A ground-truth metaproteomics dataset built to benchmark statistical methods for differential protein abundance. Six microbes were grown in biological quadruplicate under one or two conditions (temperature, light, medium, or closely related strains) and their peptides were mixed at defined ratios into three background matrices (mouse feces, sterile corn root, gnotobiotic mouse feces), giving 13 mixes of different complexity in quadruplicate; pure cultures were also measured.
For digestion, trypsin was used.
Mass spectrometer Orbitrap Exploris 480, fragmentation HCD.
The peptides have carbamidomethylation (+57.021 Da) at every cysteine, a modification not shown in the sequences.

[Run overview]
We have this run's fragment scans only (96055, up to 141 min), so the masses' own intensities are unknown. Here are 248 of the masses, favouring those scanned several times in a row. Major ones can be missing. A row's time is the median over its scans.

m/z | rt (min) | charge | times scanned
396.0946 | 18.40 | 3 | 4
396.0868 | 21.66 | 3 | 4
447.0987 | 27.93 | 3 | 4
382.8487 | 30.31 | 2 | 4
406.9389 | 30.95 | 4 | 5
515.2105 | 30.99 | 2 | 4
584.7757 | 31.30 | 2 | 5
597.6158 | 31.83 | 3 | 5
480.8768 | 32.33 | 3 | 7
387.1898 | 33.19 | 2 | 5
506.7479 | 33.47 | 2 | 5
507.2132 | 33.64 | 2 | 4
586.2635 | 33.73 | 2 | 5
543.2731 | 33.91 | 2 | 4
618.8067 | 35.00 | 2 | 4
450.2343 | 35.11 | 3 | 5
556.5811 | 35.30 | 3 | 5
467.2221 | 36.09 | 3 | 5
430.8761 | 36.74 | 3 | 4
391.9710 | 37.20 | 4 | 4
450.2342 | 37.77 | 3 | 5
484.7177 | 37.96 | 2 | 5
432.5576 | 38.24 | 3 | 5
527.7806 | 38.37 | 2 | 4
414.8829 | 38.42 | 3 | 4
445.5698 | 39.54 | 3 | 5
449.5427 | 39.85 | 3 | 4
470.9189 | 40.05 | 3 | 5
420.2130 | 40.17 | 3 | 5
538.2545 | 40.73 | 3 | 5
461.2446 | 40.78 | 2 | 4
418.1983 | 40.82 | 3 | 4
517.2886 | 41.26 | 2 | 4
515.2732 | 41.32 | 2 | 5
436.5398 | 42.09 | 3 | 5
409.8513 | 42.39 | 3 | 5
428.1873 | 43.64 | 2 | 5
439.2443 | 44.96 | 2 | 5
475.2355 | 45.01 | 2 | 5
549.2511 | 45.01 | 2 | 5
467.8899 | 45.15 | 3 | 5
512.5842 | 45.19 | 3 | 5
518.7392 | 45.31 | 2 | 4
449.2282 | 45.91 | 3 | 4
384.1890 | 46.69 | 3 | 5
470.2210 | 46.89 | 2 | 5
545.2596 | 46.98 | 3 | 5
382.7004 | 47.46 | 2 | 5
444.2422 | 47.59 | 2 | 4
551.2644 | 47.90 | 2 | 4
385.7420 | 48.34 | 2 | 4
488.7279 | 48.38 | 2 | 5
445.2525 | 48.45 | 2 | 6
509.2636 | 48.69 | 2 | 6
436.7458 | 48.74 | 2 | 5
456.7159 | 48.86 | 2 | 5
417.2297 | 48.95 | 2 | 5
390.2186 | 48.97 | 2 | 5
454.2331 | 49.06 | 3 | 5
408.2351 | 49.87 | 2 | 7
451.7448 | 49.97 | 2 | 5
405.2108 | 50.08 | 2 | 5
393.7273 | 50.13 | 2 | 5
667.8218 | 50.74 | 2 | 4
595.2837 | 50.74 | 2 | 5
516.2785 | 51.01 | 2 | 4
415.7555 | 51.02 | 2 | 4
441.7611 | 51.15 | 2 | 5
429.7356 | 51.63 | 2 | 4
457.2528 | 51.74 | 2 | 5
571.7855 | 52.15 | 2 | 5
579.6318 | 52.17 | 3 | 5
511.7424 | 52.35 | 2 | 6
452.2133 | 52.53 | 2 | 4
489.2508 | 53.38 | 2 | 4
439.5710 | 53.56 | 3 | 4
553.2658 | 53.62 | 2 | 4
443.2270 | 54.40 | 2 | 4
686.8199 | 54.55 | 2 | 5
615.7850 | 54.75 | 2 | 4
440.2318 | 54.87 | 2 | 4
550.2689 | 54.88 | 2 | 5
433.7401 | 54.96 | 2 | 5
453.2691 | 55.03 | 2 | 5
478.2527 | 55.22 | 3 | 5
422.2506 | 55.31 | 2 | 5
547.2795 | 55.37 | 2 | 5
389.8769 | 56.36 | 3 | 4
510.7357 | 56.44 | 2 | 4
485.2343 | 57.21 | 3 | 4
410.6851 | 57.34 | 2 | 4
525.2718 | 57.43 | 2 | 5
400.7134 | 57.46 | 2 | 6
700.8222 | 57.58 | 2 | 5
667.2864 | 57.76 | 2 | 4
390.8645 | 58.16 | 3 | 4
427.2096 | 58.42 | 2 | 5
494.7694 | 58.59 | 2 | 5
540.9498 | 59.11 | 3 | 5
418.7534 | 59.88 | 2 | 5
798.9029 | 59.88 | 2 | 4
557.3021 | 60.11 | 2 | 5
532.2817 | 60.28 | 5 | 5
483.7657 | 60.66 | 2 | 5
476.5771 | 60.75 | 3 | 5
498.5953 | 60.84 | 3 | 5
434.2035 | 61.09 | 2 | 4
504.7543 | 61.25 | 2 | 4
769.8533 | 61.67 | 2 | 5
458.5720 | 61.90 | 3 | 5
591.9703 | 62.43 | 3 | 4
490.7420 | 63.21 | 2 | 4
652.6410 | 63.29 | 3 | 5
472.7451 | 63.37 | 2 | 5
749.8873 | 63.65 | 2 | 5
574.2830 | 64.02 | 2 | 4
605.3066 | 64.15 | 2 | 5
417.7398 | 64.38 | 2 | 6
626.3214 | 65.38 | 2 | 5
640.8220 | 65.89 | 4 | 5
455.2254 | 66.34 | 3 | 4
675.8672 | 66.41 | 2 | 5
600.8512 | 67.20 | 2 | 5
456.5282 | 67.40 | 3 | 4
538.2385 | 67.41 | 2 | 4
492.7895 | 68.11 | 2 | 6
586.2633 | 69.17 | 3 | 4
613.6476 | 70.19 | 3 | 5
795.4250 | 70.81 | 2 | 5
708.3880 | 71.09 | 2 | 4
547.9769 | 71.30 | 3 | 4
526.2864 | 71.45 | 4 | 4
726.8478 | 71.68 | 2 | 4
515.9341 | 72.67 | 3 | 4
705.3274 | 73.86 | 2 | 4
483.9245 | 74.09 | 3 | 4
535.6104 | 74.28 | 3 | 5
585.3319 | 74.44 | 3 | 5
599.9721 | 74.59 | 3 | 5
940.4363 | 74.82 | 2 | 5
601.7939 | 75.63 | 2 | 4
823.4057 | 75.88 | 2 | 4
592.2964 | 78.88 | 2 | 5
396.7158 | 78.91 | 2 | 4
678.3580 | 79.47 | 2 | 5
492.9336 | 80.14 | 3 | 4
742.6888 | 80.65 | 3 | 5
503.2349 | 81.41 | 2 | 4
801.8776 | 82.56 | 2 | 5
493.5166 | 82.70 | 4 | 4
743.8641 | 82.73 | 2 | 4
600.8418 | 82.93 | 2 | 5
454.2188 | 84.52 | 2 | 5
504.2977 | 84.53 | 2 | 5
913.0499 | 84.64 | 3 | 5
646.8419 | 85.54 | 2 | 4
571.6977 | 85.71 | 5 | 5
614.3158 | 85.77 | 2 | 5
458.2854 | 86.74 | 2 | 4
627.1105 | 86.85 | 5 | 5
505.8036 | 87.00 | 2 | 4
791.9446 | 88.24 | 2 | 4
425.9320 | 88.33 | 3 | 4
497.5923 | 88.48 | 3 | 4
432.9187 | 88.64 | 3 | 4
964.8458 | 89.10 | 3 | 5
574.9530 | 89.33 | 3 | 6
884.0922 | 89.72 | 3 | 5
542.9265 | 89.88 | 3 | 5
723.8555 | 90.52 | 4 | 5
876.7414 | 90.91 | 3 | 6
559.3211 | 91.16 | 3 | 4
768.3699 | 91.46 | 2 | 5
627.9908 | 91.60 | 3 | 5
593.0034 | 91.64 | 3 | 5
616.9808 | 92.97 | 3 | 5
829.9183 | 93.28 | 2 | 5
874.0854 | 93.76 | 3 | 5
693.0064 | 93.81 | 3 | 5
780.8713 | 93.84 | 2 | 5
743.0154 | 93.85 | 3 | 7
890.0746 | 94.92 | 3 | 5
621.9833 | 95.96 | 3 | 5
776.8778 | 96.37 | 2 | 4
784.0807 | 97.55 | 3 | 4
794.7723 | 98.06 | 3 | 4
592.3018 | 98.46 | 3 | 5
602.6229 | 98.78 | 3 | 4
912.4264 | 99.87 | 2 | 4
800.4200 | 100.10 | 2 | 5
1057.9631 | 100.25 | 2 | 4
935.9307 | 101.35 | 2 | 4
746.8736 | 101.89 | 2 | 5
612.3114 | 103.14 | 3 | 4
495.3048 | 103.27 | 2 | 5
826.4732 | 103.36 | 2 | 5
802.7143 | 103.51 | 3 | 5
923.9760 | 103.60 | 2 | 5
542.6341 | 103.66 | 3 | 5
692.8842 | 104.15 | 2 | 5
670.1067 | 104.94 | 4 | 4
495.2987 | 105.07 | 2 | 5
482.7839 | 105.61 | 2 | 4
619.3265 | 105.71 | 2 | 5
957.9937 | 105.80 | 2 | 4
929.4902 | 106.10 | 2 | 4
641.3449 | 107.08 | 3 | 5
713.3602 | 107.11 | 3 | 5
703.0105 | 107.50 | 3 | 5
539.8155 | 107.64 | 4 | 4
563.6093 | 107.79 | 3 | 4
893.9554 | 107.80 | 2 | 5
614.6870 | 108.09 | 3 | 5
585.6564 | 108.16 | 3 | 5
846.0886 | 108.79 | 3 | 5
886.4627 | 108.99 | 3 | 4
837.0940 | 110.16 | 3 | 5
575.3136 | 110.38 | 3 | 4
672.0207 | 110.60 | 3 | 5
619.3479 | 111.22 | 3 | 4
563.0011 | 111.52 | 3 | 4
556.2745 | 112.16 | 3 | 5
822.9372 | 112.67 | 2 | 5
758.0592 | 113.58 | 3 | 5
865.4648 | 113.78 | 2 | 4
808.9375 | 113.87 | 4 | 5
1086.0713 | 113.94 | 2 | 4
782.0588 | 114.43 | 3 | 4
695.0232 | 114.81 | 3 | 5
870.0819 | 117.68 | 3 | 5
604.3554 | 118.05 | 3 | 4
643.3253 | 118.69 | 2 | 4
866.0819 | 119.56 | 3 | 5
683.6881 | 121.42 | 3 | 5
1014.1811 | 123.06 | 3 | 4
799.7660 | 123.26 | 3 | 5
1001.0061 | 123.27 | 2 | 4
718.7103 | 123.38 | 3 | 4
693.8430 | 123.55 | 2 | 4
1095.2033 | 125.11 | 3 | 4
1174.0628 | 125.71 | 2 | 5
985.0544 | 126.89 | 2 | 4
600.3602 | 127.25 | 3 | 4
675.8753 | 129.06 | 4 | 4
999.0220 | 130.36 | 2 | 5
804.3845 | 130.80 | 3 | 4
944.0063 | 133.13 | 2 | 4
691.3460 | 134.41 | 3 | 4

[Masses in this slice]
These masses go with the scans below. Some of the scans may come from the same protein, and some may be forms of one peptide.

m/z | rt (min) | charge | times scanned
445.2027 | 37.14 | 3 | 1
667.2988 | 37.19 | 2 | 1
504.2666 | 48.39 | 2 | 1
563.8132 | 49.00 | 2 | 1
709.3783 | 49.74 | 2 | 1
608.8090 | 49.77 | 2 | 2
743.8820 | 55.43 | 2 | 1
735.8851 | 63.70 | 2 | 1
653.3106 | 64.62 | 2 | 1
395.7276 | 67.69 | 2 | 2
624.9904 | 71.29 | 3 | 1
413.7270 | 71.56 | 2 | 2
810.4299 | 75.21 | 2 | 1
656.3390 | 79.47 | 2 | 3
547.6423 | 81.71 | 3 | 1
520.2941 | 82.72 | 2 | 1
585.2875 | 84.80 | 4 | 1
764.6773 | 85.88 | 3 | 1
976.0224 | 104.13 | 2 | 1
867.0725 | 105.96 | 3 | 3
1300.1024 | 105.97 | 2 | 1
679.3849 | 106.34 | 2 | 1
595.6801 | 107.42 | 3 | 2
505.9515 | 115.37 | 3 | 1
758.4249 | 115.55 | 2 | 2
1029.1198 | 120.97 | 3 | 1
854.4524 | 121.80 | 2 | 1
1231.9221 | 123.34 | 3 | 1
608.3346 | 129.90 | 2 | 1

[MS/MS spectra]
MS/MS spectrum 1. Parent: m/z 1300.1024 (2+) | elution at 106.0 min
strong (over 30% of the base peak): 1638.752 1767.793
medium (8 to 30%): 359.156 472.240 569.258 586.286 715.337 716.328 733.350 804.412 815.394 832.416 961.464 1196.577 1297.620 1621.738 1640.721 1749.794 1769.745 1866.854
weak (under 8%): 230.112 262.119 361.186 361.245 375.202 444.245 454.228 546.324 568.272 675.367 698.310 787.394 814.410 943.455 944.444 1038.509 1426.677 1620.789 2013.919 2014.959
Call: SAAELNFVEPDETGTSFEENATIK
How sure: almost certain
Protein: dITP/XTP pyrophosphatase (RL0378, Q1MMD3, Rhizobium johnstonii)
Ion assignments: b3 = 230.112 | int(NF) = 262.119 | b4 = 359.156 | int(NFV) = 361.186 | y3 = 361.245 | int(LNF) = 375.202 | a5 = 444.245 | b5-18 = 454.228 | b5 = 472.240 | y5 = 546.324 | b6-18 = 568.272 | b6-17 = 569.258 | b6 = 586.286 | y6 = 675.367 | b7-18 = 715.337 | b7-17 = 716.328 | b7 = 733.350 | y7-17 = 787.394 | y7 = 804.412 | b8-18 = 814.410 | b8-17 = 815.394 | b8 = 832.416 | b9-18 = 943.455 | b9-17 = 944.444 | b9 = 961.464 | y9 = 1038.509 | y11 = 1196.577 | y12 = 1297.620 | y13 = 1426.677 | y15-17 = 1621.738 | y15 = 1638.752 | y16-18 = 1749.794 | y16 = 1767.793 | y17 = 1866.854 | y18 = 2013.919

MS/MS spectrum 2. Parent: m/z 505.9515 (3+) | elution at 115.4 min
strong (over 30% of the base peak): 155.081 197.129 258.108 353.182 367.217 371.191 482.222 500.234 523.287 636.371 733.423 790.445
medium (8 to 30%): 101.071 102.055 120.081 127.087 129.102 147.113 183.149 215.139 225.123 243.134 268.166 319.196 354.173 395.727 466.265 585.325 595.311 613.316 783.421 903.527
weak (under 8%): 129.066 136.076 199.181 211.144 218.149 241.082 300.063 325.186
Call: EIQELIGPLGFTAK
How sure: almost certain
Protein: dITP/XTP pyrophosphatase (RL0378, Q1MMD3, Rhizobium johnstonii)
Ion assignments: Q immonium = 101.071 | a1 = 102.055 | F immonium = 120.081 | int(GP-28) = 127.087 | y1-18 = 129.102 | y1 = 147.113 | int(GP) = 155.081 | int(PL-28) = 183.149 | int(PL) = 211.144 | a2 = 215.139 | y2 = 218.149 | b2-18 = 225.123 | b2 = 243.134 | int(QE) = 258.108 | int(IGP) = 268.166 | y3 = 319.196 | int(GPLG) = 325.186 | b3-18 = 353.182 | y7^2 = 367.217 | b3 = 371.191 | y8^2 = 395.727 | y4 = 466.265 | b4-18 = 482.222 | b4 = 500.234 | y5 = 523.287 | a5 = 585.325 | b5-18 = 595.311 | b5 = 613.316 | y6 = 636.371 | y7 = 733.423 | b7 = 783.421 | y8 = 790.445 | y9 = 903.527

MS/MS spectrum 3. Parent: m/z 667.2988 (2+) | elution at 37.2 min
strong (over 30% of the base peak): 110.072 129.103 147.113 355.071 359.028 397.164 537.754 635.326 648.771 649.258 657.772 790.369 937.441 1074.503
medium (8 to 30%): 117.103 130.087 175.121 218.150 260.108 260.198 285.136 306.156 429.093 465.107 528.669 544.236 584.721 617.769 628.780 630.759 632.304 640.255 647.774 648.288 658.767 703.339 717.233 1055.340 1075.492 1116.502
Call: VCHFSAAEQER
How sure: almost certain
Protein: Uncharacterized protein (RL2905, Q1MF79, Rhizobium johnstonii)
Ion assignments: H immonium = 110.072 | y1 = 175.121 | b2 = 260.108 | b3 = 397.164 | y9^2 = 537.754 | b4 = 544.236 | y10^2 = 617.769 | y5 = 632.304 | y6 = 703.339 | y7 = 790.369 | y8 = 937.441 | y9 = 1074.503

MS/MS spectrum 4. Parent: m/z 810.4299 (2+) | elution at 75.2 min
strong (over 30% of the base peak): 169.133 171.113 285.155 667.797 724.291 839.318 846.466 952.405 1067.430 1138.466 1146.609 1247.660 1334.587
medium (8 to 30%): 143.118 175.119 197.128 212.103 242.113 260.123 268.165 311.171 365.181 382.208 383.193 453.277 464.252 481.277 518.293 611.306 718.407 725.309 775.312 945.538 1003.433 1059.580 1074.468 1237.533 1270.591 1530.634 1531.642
Call: TGTLTSNVQTVTEIR
How sure: almost certain
Protein: Cation-transporting ATPase (RL1869, Q1MI47, Rhizobium johnstonii)
Ion assignments: y1 = 175.119 | b3-18 = 242.113 | b3 = 260.123 | y4 = 518.293 | y6 = 718.407 | y7 = 846.466 | y8 = 945.538 | y9 = 1059.580 | y10 = 1146.609 | y11 = 1247.660
Probable co-eluting peptide: VANPVADLDGDEM(+15.99)TR (2+), giving b2 = 171.113 | b3 = 285.155 | b4 = 382.208 | b5 = 481.277 | y6 = 724.291 | y7 = 839.318 | y8 = 952.405 | y9 = 1067.430 | y10 = 1138.466 | y11 = 1237.533 | y12 = 1334.587

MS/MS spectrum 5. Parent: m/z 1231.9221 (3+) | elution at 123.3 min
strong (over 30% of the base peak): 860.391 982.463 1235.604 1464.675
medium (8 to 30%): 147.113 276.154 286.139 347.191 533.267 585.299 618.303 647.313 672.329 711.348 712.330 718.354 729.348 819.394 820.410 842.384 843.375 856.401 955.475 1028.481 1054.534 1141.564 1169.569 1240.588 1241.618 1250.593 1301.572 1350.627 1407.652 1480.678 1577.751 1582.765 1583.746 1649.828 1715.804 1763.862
Call: AVASANASGMP(+15.99)ALSDDSGLVVDALGGDPGVYTANWAEK picked at isotope +1
How sure: more likely than not
Could also be: AVASANASGM(+15.99)PALSDDSGLVVDALGGDPGVYTANWAEK picked at isotope +1 - less likely
The site of the modification is ambiguous.
Protein: dITP/XTP pyrophosphatase (RL0378, Q1MMD3, Rhizobium johnstonii)
Ion assignments, assuming the first: y1 = 147.113 | y2 = 276.154 | int(VDA) = 286.139 | y3 = 347.191 | y4 = 533.267 | b7 = 585.299 | y11^2 = 618.303 | y5 = 647.313 | b8 = 672.329 | b9-18 = 711.348 | b9-17 = 712.330 | y6 = 718.354 | b9 = 729.348 | y7 = 819.394 | b10-18 = 842.384 | b10-17 = 843.375 | b10 = 860.391 | y8 = 982.463 | y11 = 1235.604 | y12 = 1350.627 | y13 = 1407.652 | y14 = 1464.675 | y15 = 1577.751

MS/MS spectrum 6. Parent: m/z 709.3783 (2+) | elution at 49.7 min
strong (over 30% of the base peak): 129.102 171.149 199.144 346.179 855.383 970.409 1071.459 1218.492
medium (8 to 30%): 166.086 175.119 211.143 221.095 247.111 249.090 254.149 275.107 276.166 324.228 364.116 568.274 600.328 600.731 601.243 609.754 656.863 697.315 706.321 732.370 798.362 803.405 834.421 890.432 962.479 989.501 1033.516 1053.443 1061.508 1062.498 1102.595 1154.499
Call: ASLLAQKEEMAAR
How sure: highly likely
Protein: Cation-transporting ATPase (RL1869, Q1MI47, Rhizobium johnstonii)
Ion assignments: y1 = 175.119 | b3-18 = 254.149 | y6 = 706.321 | y7 = 834.421 | y8 = 962.479 | y9 = 1033.516
Probable co-eluting peptide: VVM(+15.99)TDGTEYETR (2+), giving b2 = 199.144 | y2 = 276.166 | b3 = 346.179 | y4 = 568.274 | y5 = 697.315 | y6 = 798.362 | y7 = 855.383 | y9 = 1071.459

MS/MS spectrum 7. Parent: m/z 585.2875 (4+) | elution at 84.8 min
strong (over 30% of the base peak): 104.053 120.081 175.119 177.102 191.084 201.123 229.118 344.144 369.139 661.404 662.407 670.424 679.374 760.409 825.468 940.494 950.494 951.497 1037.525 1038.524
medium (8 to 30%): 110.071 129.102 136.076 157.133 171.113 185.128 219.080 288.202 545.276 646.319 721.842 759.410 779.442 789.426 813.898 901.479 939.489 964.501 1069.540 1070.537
Call: LPDGTDIALDAHADLDKCEIR
How sure: about even
Protein: Cation-transporting ATPase (RL1869, Q1MI47, Rhizobium johnstonii), if the peptide is right
Ion assignments: H immonium = 110.071 | y1 = 175.119 | y2 = 288.202 | y12^2 = 721.842 | y14^2 = 813.898

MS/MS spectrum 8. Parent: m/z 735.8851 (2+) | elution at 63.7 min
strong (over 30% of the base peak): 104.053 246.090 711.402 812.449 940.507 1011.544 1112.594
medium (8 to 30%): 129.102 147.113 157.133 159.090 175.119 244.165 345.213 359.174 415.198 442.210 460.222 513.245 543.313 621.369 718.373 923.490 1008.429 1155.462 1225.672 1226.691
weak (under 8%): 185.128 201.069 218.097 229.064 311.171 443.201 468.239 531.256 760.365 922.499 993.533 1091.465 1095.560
Call: MNLTAQTPAPTTPK
How sure: almost certain
Protein: Cation-transporting ATPase (RL1869, Q1MI47, Rhizobium johnstonii)
Ion assignments: M immonium = 104.053 | y1-18 = 129.102 | y1 = 147.113 | a2 = 218.097 | b2-17 = 229.064 | y2 = 244.165 | b2 = 246.090 | y3 = 345.213 | b3 = 359.174 | b4-18 = 442.210 | b4 = 460.222 | b5-18 = 513.245 | b5 = 531.256 | y5 = 543.313 | y7 = 711.402 | b7 = 760.365 | y8 = 812.449 | y9-18 = 922.499 | y9-17 = 923.490 | y9 = 940.507 | y10-18 = 993.533 | y10 = 1011.544 | y11-17 = 1095.560 | y11 = 1112.594 | y12 = 1225.672

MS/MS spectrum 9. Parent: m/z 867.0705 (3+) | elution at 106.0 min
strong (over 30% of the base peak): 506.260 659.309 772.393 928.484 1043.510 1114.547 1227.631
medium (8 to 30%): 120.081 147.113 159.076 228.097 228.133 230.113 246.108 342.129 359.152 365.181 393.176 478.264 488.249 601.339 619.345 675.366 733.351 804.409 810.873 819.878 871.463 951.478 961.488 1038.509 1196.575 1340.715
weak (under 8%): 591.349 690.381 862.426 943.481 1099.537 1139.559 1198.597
Same neutral mass as scan 1, at another charge and at about the same time. Shared peaks include that scan's b3, b4, b7, y6, y7, y9 and y11.
Call: SAAELNFVEPDETGTSFEENATIK
How sure: almost certain
Protein: dITP/XTP pyrophosphatase (RL0378, Q1MMD3, Rhizobium johnstonii)
Ion assignments: F immonium = 120.081 | y1 = 147.113 | b2 = 159.076 | b3 = 230.113 | b4 = 359.152 | y6 = 675.366 | b7 = 733.351 | y7 = 804.409 | y15-18^2 = 810.873 | y15^2 = 819.878 | y8 = 951.478 | y9 = 1038.509 | y10 = 1139.559 | y11 = 1196.575
Probable co-eluting peptide: SSAFLIADGVLPSNEGR (2+), giving b3 = 246.108 | b4 = 393.176 | b5 = 506.260 | b6 = 619.345 | y6 = 659.309 | b7 = 690.381 | y7 = 772.393 | b9 = 862.426 | y8 = 871.463 | y9 = 928.484 | y10 = 1043.510 | y11 = 1114.547 | y12 = 1227.631 | y13 = 1340.715

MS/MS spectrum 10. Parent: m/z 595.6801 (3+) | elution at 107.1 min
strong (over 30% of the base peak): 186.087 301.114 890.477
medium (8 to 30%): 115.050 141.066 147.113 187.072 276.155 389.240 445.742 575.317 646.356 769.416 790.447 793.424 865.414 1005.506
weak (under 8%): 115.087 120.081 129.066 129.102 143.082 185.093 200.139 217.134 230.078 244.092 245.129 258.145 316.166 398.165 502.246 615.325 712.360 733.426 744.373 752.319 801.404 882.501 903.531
Compared with scan 2, the neutral mass is about 269.19 Da heavier. The peaks in common include scan 2's y1, y7, y8 and y9. Shifted by that mass: scan 2's b4 to 769.416 (b6 here), b5 to 882.501 (b7 here).
Call: IREIQELIGPLGFTAK
How sure: highly likely
Protein: dITP/XTP pyrophosphatase (RL0378, Q1MMD3, Rhizobium johnstonii)
Ion assignments: F immonium = 120.081 | y1-18 = 129.102 | y1 = 147.113 | y2-18 = 200.139 | y7 = 733.426 | b6 = 769.416 | y8 = 790.447 | b7 = 882.501 | y9 = 903.531
Probable co-eluting peptide: GGADPFAWIEK (2+), giving b2 = 115.050 | b3 = 186.087 | y2 = 276.155 | b4 = 301.114 | y3 = 389.240 | b5 = 398.165 | y4 = 575.317 | y5 = 646.356 | y6 = 793.424 | y7 = 890.477 | y8 = 1005.506

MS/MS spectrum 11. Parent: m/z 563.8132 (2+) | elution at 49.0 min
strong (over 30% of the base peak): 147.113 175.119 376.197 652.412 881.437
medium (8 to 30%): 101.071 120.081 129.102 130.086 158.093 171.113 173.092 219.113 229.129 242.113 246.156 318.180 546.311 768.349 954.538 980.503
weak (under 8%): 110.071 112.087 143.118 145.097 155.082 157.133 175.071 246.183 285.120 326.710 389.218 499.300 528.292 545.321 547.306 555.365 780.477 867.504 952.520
Call: ATSSQPPLVAR
How sure: almost certain
Protein: Cation-transporting ATPase (RL1869, Q1MI47, Rhizobium johnstonii)
Ion assignments: Q immonium = 101.071 | R-17 immonium = 112.087 | int(VA-28) = 143.118 | a2 = 145.097 | b2-18 = 155.082 | y1-17 = 158.093 | int(VA) = 171.113 | b2 = 173.092 | int(SS) = 175.071 | y1 = 175.119 | y2-17 = 229.129 | b3-18 = 242.113 | y2 = 246.156 | y6^2 = 326.710 | y10^2 = 528.292 | y5 = 555.365 | y6 = 652.412 | y7 = 780.477 | y8 = 867.504 | y9 = 954.538

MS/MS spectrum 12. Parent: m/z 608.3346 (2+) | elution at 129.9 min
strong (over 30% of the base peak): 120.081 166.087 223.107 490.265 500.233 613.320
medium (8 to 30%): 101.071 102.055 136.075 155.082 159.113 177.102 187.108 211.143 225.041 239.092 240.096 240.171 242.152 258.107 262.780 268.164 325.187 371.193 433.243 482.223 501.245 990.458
Relative to scan 2, the neutral mass is about 300.18 Da lighter. The peaks in common include that scan's b3, b4 and b5. Moved by the same mass: scan 2's y4 to 166.087 (y1 here), y5 to 223.107 (y2 here), y7 to 433.243 (y4 here), y8 to 490.265 (y5 here).
Call: EIQELIGPLGF
How sure: highly likely
Protein: dITP/XTP pyrophosphatase (RL0378, Q1MMD3, Rhizobium johnstonii)
Ion assignments: Q immonium = 101.071 | a1 = 102.055 | F immonium = 120.081 | int(GP) = 155.082 | y1 = 166.087 | int(PL) = 211.143 | y2 = 223.107 | int(QE-18) = 240.096 | int(QE) = 258.107 | int(IGP) = 268.164 | int(GPLG) = 325.187 | b3 = 371.193 | y4 = 433.243 | b4-18 = 482.223 | y5 = 490.265 | b4 = 500.233 | b5 = 613.320

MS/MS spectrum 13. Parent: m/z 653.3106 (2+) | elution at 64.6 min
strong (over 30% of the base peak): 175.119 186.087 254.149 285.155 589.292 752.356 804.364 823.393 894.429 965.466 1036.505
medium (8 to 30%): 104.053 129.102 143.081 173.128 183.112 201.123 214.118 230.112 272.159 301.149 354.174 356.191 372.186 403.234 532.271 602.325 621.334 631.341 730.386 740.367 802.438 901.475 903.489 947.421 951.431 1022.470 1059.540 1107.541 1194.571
Call: MDSAGNVVEIDR
How sure: highly likely
Protein: Cation-transporting ATPase (RL1869, Q1MI47, Rhizobium johnstonii)
Ion assignments: M immonium = 104.053 | y1 = 175.119 | y3 = 403.234 | y4 = 532.271 | y5 = 631.341 | y8 = 901.475 | y10 = 1059.540

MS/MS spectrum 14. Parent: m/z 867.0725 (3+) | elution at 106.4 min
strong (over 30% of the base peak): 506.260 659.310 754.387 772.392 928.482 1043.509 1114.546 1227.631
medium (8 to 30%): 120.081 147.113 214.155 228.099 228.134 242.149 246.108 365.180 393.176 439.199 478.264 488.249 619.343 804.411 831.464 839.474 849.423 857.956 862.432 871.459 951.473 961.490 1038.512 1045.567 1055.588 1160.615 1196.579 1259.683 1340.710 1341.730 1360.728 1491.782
The same neutral mass as scan 1, in a different charge state and at about the same time. Shared peaks include scan 1's y7, y9 and y11.
Call: SAAELNFVEPDETGTSFEENATIK
How sure: about even
Protein: dITP/XTP pyrophosphatase (RL0378, Q1MMD3, Rhizobium johnstonii), if the peptide is right
Ion assignments: F immonium = 120.081 | y1 = 147.113 | y7 = 804.411 | y8 = 951.473 | y9 = 1038.512 | y11 = 1196.579
Probable co-eluting peptide: SSAFLIADGVLPSNEGR (2+), giving b3 = 246.108 | b4 = 393.176 | b5 = 506.260 | b6 = 619.343 | y6 = 659.310 | y7 = 772.392 | b9 = 862.432 | y8 = 871.459 | y9 = 928.482 | y10 = 1043.509 | y11 = 1114.546 | y12 = 1227.631 | y13 = 1340.710

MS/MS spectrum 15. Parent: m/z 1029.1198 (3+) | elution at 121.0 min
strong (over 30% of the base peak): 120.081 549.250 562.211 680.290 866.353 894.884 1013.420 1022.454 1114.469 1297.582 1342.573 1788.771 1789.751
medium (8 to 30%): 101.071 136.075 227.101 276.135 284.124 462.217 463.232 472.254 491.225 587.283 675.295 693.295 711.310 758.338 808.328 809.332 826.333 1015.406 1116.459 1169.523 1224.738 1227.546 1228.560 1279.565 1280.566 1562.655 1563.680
Call: GTQGFGYDPVFQPEGYDITFGEMSGEEK
How sure: almost certain
Protein: dITP/XTP pyrophosphatase (RL0378, Q1MMD3, Rhizobium johnstonii)
Ion assignments: Q immonium = 101.071 | F immonium = 120.081 | Y immonium = 136.075 | int(PE) = 227.101 | int(FQ) = 276.135 | int(PEG) = 284.124 | y4 = 462.217 | a5 = 463.232 | int(PVFQ) = 472.254 | b5 = 491.225 | y5 = 549.250 | int(PEGYD) = 562.211 | int(PEGYDI) = 675.295 | y6 = 680.290 | b7-18 = 693.295 | b7 = 711.310 | b8-18 = 808.328 | y7 = 809.332 | b8 = 826.333 | y8 = 866.353 | y16^2 = 894.884 | y9 = 1013.420 | b10 = 1022.454 | y10 = 1114.469 | b11 = 1169.523 | y11 = 1227.546 | y11 M+1 = 1228.560 | b12-18 = 1279.565 | b12-17 = 1280.566 | b12 = 1297.582 | y12 = 1342.573 | y14 = 1562.655 | b15-17 = 1563.680 | y16 = 1788.771

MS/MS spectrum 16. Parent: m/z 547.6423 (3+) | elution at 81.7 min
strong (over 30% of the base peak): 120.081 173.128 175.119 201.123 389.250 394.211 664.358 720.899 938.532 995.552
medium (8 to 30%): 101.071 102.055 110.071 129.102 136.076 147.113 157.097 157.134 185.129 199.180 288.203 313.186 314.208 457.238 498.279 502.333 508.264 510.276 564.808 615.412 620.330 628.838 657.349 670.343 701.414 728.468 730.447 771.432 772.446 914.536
Call: SILAQIIDNRPSGTR
How sure: almost certain
Protein: Uncharacterized protein (RL2905, Q1MF79, Rhizobium johnstonii)
Ion assignments: Q immonium = 101.071 | int(LA-28) = 157.134 | a2 = 173.128 | y1 = 175.119 | int(LA) = 185.129 | b2 = 201.123 | int(LAQ) = 313.186 | b3 = 314.208 | y7^2 = 394.211 | y9^2 = 508.264 | y10^2 = 564.808 | y11-17^2 = 620.330 | y11^2 = 628.838 | y12^2 = 664.358 | y13^2 = 720.899

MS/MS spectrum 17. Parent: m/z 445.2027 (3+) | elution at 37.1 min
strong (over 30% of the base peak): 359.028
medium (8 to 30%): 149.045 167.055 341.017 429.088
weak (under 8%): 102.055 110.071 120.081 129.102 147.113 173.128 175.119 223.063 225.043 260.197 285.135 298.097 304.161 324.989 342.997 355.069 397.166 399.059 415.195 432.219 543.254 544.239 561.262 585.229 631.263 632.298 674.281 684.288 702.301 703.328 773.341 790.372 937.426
The same neutral mass as scan 3, in a different charge state and at about the same time. Shared peaks include scan 3's b3, b4, y1, y5, y6, y7 and y8.
Call: VCHFSAAEQER
How sure: almost certain
Protein: Uncharacterized protein (RL2905, Q1MF79, Rhizobium johnstonii)
Ion assignments: E immonium = 102.055 | H immonium = 110.071 | F immonium = 120.081 | y1 = 175.119 | y2 = 304.161 | b3 = 397.166 | y3-17 = 415.195 | y3 = 432.219 | y4-18 = 543.254 | b4 = 544.239 | y4 = 561.262 | b5 = 631.263 | y5 = 632.298 | b6-18 = 684.288 | b6 = 702.301 | y6 = 703.328 | b7 = 773.341 | y7 = 790.372 | y8 = 937.426

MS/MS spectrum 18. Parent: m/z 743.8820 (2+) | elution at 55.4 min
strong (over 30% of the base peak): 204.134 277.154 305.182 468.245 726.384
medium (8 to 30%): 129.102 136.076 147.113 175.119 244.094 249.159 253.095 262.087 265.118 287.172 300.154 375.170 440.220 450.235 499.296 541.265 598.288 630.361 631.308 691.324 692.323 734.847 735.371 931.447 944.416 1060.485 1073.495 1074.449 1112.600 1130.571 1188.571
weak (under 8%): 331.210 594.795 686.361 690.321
Against scan 8, the neutral mass is about 15.99 Da heavier. The peaks in common include scan 8's y1 and y11. Moved by the same mass: that scan's b2 to 262.087, b3 to 375.170.
Call: M(+15.99)NLTAQTPAPTTPK
How sure: about even
Protein: Cation-transporting ATPase (RL1869, Q1MI47, Rhizobium johnstonii), if the peptide is right
Ion assignments: y1-18 = 129.102 | y1 = 147.113 | b2 = 262.087 | b3 = 375.170 | precursor-17^2 = 735.371 | y11 = 1112.600

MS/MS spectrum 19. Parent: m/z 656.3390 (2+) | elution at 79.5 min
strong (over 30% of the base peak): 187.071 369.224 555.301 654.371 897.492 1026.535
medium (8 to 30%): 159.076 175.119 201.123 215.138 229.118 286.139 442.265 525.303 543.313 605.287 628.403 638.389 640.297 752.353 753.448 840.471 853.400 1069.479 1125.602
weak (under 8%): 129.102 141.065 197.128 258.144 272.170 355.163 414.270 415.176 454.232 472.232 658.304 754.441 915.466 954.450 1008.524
Call: GEVEGSVVWPPR
How sure: almost certain
Protein: dITP/XTP pyrophosphatase (RL0378, Q1MMD3, Rhizobium johnstonii)
Ion assignments: a2 = 159.076 | y1 = 175.119 | b2 = 187.071 | int(EV-28) = 201.123 | int(EV) = 229.118 | a3 = 258.144 | y2 = 272.170 | b3 = 286.139 | y3 = 369.224 | y4 = 555.301 | b7-18 = 640.297 | y5 = 654.371 | b7 = 658.304 | y7 = 840.471 | y8 = 897.492 | y9-18 = 1008.524 | y9 = 1026.535 | y10 = 1125.602
Probable co-eluting peptide: EIDTTFSDIDR (2+), giving y5 = 605.287 | y6 = 752.353 | y7 = 853.400 | y8 = 954.450 | y9 = 1069.479

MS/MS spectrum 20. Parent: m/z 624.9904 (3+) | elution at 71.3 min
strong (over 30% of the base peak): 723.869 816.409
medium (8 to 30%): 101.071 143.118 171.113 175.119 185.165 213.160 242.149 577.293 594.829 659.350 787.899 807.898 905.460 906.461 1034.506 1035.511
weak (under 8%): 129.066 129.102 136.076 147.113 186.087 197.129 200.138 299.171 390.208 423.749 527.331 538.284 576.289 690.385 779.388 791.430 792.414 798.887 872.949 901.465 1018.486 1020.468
Call: AGLGQEELNDRYPLAAR
How sure: almost certain
Protein: Cation-transporting ATPase (RL1869, Q1MI47, Rhizobium johnstonii)
Ion assignments: a2 = 101.071 | b2 = 129.066 | Y immonium = 136.076 | int(GL-28) = 143.118 | int(GL) = 171.113 | y1 = 175.119 | int(GQ) = 186.087 | b3 = 242.149 | b4 = 299.171 | y7^2 = 423.749 | y5 = 527.331 | y9^2 = 538.284 | y10^2 = 594.829 | y11^2 = 659.350 | y6 = 690.385 | y12^2 = 723.869 | y13-17^2 = 779.388 | y13^2 = 787.899 | y14-17^2 = 807.898 | y14^2 = 816.409 | y15^2 = 872.949 | y16^2 = 901.465

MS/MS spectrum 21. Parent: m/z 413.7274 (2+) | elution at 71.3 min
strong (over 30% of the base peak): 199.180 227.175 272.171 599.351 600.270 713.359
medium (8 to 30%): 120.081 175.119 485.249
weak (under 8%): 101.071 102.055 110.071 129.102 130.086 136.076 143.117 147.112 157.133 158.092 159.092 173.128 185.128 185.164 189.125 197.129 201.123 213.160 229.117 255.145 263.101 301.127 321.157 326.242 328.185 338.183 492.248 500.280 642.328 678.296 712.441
Call: no reliable match

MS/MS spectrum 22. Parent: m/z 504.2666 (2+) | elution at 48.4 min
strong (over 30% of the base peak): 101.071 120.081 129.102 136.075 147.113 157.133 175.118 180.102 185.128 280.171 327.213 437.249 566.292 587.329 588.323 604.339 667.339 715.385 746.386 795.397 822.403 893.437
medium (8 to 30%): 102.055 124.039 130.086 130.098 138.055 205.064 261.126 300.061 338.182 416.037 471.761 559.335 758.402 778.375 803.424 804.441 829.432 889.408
Call: no reliable match
Seems to contain ions of: ARVPYQQTEVYR (3+), giving y1 = 175.118 | b3 = 327.213 | y2 = 338.182 | y3 = 437.249 | y4 = 566.292 | b5 = 587.329 | y5 = 667.339 | b6 = 715.385 | y6 = 795.397

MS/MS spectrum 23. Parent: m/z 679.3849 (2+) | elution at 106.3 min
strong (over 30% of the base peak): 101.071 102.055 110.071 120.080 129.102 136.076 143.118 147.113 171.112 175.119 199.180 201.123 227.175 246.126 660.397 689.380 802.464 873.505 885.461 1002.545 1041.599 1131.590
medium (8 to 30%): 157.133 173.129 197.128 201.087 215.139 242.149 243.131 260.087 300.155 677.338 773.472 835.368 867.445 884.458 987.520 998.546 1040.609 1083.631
Call: LLEEAISDLVQK
How sure: almost certain
Protein: Uncharacterized protein (RL2905, Q1MF79, Rhizobium johnstonii)
Ion assignments: Q immonium = 101.071 | E immonium = 102.055 | y1-18 = 129.102 | y1 = 147.113 | a2 = 199.180 | b2 = 227.175 | y6 = 689.380 | y7 = 802.464 | y8 = 873.505 | y9 = 1002.545 | y10 = 1131.590

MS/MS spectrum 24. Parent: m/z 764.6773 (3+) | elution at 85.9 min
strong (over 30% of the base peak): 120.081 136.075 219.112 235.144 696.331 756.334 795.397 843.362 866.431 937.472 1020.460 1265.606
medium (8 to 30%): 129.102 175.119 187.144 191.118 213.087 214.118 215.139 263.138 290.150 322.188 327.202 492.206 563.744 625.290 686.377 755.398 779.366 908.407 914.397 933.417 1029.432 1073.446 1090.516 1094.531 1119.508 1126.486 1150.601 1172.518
Call: DCGLSFHAGQVVSGSDIDEAAR picked at isotope +1
How sure: about even
Protein: Cation-transporting ATPase (RL1869, Q1MI47, Rhizobium johnstonii), if the peptide is right
Ion assignments: F immonium = 120.081 | y1 = 175.119 | b18-18^2 = 914.397 | y9 = 933.417 | y10 = 1020.460 | b10 = 1073.446 | y11 = 1119.508 | b11 = 1172.518

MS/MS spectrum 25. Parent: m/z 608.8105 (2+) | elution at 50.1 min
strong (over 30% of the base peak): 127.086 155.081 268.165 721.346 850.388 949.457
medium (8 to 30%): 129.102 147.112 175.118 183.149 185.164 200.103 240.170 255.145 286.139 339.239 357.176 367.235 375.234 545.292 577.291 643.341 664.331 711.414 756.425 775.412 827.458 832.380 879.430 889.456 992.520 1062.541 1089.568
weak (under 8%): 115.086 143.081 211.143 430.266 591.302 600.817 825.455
Call: GPIVEGSSDVTR
How sure: almost certain
Protein: Cation-transporting ATPase (RL1869, Q1MI47, Rhizobium johnstonii)
Ion assignments: a2 = 127.086 | b2 = 155.081 | y1 = 175.118 | int(PI-28) = 183.149 | int(PI) = 211.143 | a3 = 240.170 | b3 = 268.165 | int(VEG) = 286.139 | b4 = 367.235 | y3 = 375.234 | y5 = 577.291 | y6 = 664.331 | y7 = 721.346 | y8-18 = 832.380 | y8 = 850.388 | y9 = 949.457 | y10 = 1062.541
Probable co-eluting peptide: KPLSEVAFNGR (2+), giving b3 = 339.239 | y8 = 879.430 | y9 = 992.520 | y10 = 1089.568

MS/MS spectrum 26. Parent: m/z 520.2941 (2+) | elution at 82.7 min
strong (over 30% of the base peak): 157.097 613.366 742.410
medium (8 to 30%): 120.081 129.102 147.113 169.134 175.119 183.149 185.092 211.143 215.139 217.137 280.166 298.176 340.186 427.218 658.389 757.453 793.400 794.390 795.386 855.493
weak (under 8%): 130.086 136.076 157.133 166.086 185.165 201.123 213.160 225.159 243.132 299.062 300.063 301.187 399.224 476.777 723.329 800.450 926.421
Call: SPLEPLLDR
How sure: more likely than not
Could also be: SPLEPILDR - less likely
I/L variants: identical fragment masses.
Protein: Cation-transporting ATPase (RL1869, Q1MI47, Rhizobium johnstonii)
Ion assignments, assuming the first: a2 = 157.097 | y1 = 175.119 | int(PL-28) = 183.149 | b2 = 185.092 | int(PL) = 211.143 | int(LE-28) = 215.139 | int(LE) = 243.132 | b3-18 = 280.166 | b3 = 298.176 | int(PLE) = 340.186 | a4 = 399.224 | b4 = 427.218 | y8^2 = 476.777 | y5 = 613.366 | y6 = 742.410 | y7 = 855.493

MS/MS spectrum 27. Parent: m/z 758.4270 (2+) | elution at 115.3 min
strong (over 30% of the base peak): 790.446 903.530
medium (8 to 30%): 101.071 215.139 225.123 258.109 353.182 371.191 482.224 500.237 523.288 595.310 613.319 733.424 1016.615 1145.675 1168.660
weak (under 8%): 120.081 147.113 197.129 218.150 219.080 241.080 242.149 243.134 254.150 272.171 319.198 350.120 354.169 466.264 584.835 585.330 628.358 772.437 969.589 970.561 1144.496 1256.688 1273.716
Same neutral mass as scan 2, at another charge and at about the same time. Recurring here: scan 2's y1, y2, y3, y4, y5, y7, y8 and y9.
Call: EIQELIGPLGFTAK
How sure: almost certain
Protein: dITP/XTP pyrophosphatase (RL0378, Q1MMD3, Rhizobium johnstonii)
Ion assignments: Q immonium = 101.071 | F immonium = 120.081 | y1 = 147.113 | a2 = 215.139 | y2 = 218.150 | b2-18 = 225.123 | int(IQ) = 242.149 | b2 = 243.134 | int(QE) = 258.109 | y3 = 319.198 | b3-18 = 353.182 | b3-17 = 354.169 | b3 = 371.191 | y4 = 466.264 | b4-18 = 482.224 | b4 = 500.237 | y5 = 523.288 | b5-18 = 595.310 | b5 = 613.319 | y12-18^2 = 628.358 | y7 = 733.424 | y8-18 = 772.437 | y8 = 790.446 | y9 = 903.530 | y10 = 1016.615 | y12-17 = 1256.688 | y12 = 1273.716

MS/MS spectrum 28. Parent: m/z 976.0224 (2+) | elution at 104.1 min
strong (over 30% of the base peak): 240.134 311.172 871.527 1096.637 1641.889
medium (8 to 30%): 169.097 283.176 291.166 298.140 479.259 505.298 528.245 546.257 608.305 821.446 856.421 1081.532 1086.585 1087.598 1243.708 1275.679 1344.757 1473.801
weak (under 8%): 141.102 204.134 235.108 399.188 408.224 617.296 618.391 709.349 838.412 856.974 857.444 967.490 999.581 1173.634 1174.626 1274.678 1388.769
Call: SFVTQITSPTYATPLPAR picked at isotope +1
How sure: about even
Protein: Uncharacterized protein (RL2905, Q1MF79, Rhizobium johnstonii), if the peptide is right
Ion assignments: b2 = 235.108 | b5-17 = 546.257 | y10 = 1086.585 | y11 = 1173.634 | y12 = 1274.678 | y12 M+1 = 1275.679

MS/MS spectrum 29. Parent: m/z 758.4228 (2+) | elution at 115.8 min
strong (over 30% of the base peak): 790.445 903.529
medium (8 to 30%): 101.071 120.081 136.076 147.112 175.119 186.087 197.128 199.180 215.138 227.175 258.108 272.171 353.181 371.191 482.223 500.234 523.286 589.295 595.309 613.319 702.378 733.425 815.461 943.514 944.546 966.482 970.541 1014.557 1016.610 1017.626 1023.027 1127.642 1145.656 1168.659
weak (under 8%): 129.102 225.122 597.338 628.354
The same neutral mass as scan 2, in a different charge state and at about the same time. The peaks in common include scan 2's b3, b4, b5, y1, y5, y7, y8 and y9.
Call: EIQELIGPLGFTAK
How sure: almost certain
Protein: dITP/XTP pyrophosphatase (RL0378, Q1MMD3, Rhizobium johnstonii)
Ion assignments: Q immonium = 101.071 | F immonium = 120.081 | y1-18 = 129.102 | y1 = 147.112 | int(LI-28) = 199.180 | a2 = 215.138 | b2-18 = 225.122 | int(LI) = 227.175 | int(QE) = 258.108 | b3-18 = 353.181 | b3 = 371.191 | b4-18 = 482.223 | b4 = 500.234 | y5 = 523.286 | b5-18 = 595.309 | b5 = 613.319 | y12-18^2 = 628.354 | y7 = 733.425 | y8 = 790.445 | y9 = 903.529 | y10 = 1016.610 | y11-18 = 1127.642 | y11 = 1145.656
Probable co-eluting peptide: ANSDLAQLIEAVDR (2+), giving y1 = 175.119 | b2 = 186.087 | y5 = 589.295 | y6 = 702.378 | y7 = 815.461 | y8 = 943.514 | y9 = 1014.557

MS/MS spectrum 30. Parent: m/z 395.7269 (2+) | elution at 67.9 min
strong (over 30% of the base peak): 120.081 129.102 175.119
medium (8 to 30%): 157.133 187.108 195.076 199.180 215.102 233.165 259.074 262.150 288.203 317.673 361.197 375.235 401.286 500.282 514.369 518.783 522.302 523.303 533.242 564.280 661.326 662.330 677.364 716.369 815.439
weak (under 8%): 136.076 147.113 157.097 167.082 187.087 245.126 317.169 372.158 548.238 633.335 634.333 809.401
Call: unidentified

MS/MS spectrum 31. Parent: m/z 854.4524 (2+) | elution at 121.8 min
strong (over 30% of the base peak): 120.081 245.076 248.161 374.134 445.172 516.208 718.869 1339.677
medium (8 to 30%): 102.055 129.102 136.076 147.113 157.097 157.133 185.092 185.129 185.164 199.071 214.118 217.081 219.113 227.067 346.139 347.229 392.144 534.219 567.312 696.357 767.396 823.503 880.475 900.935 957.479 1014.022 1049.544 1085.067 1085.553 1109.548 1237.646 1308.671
Call: ALSPPFDDYTDLLLK
How sure: more likely than not
Protein: ATP-binding component of ABC transporter (pRL100382, Q1M7C4, Rhizobium johnstonii), if the peptide is right
Ion assignments: F immonium = 120.081 | y1-18 = 129.102 | Y immonium = 136.076 | y1 = 147.113 | a2 = 157.133 | b2 = 185.129 | y12^2 = 718.869 | y11 = 1339.677
Probable co-eluting peptide: EDFAALLEESFAKNDLAEGYVTK (3+), giving b2 = 245.076 | y2 = 248.161 | y3 = 347.229 | b3 = 392.144 | b5 = 534.219 | y5 = 567.312 | y6 = 696.357 | y7 = 767.396 | y8 = 880.475 | y10 = 1109.548 | y11 = 1237.646 | y12 = 1308.671

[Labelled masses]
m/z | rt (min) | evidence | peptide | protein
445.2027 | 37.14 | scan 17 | VCHFSAAEQER | Uncharacterized protein (Q1MF79)
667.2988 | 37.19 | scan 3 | VCHFSAAEQER | Uncharacterized protein (Q1MF79)
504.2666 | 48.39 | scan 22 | unknown | -
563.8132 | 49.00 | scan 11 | ATSSQPPLVAR | Cation-transporting ATPase (Q1MI47)
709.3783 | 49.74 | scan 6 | ASLLAQKEEMAAR | Cation-transporting ATPase (Q1MI47)
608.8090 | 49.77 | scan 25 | GPIVEGSSDVTR | Cation-transporting ATPase (Q1MI47)
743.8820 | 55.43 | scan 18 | M(+15.99)NLTAQTPAPTTPK (uncertain) | Cation-transporting ATPase (Q1MI47), if the peptide is right
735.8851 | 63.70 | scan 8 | MNLTAQTPAPTTPK | Cation-transporting ATPase (Q1MI47)
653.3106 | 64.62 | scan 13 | MDSAGNVVEIDR | Cation-transporting ATPase (Q1MI47)
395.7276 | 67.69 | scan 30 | unknown | -
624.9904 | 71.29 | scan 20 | AGLGQEELNDRYPLAAR | Cation-transporting ATPase (Q1MI47)
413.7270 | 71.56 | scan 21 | unknown | -
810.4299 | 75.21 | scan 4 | TGTLTSNVQTVTEIR | Cation-transporting ATPase (Q1MI47)
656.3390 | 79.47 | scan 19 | GEVEGSVVWPPR | dITP/XTP pyrophosphatase (Q1MMD3)
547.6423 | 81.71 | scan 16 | SILAQIIDNRPSGTR | Uncharacterized protein (Q1MF79)
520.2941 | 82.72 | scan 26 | SPLEPLLDR (I or L uncertain) | Cation-transporting ATPase (Q1MI47)
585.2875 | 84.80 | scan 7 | LPDGTDIALDAHADLDKCEIR (uncertain) | Cation-transporting ATPase (Q1MI47), if the peptide is right
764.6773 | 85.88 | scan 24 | DCGLSFHAGQVVSGSDIDEAAR picked at isotope +1 (uncertain) | Cation-transporting ATPase (Q1MI47), if the peptide is right
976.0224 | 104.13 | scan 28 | SFVTQITSPTYATPLPAR picked at isotope +1 (uncertain) | Uncharacterized protein (Q1MF79), if the peptide is right
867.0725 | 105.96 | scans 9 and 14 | SAAELNFVEPDETGTSFEENATIK | dITP/XTP pyrophosphatase (Q1MMD3)
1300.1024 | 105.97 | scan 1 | SAAELNFVEPDETGTSFEENATIK | dITP/XTP pyrophosphatase (Q1MMD3)
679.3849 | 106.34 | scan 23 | LLEEAISDLVQK | Uncharacterized protein (Q1MF79)
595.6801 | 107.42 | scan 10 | IREIQELIGPLGFTAK | dITP/XTP pyrophosphatase (Q1MMD3)
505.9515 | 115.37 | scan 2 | EIQELIGPLGFTAK | dITP/XTP pyrophosphatase (Q1MMD3)
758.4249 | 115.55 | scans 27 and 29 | EIQELIGPLGFTAK | dITP/XTP pyrophosphatase (Q1MMD3)
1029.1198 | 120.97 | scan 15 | GTQGFGYDPVFQPEGYDITFGEMSGEEK | dITP/XTP pyrophosphatase (Q1MMD3)
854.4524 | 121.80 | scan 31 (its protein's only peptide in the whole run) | ALSPPFDDYTDLLLK (uncertain) | ATP-binding component of ABC transporter (Q1M7C4), if the peptide is right (rests on one peptide)
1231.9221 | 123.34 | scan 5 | AVASANASGMP(+15.99)ALSDDSGLVVDALGGDPGVYTANWAEK picked at isotope +1 (site uncertain) | dITP/XTP pyrophosphatase (Q1MMD3)
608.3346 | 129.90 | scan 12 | EIQELIGPLGF | dITP/XTP pyrophosphatase (Q1MMD3)

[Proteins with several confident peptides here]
- Scans 1, 2, 5, 9, 10, 12, 15, 19, 27 and 29: 7 peptides of dITP/XTP pyrophosphatase (RL0378, Q1MMD3, Rhizobium johnstonii). These scans cover residues 19-96 and 147-186 of its 214 residues. Scan 14 may belong here too.
- Scans 3, 16, 17 and 23: 3 peptides of Uncharacterized protein (RL2905, Q1MF79, Rhizobium johnstonii). These scans cover residues 15-29, 66-76 and 116-127 of its 137 residues. Scan 28 may belong here too.
- Scans 4, 6, 8, 11, 13, 20, 25 and 26: 8 peptides of Cation-transporting ATPase (RL1869, Q1MI47, Rhizobium johnstonii). These scans cover residues 2-15, 171-182, 221-231, 322-336, 410-426, 464-488 and 748-756 of its 893 residues. Scans 7, 18 and 24 may belong here too.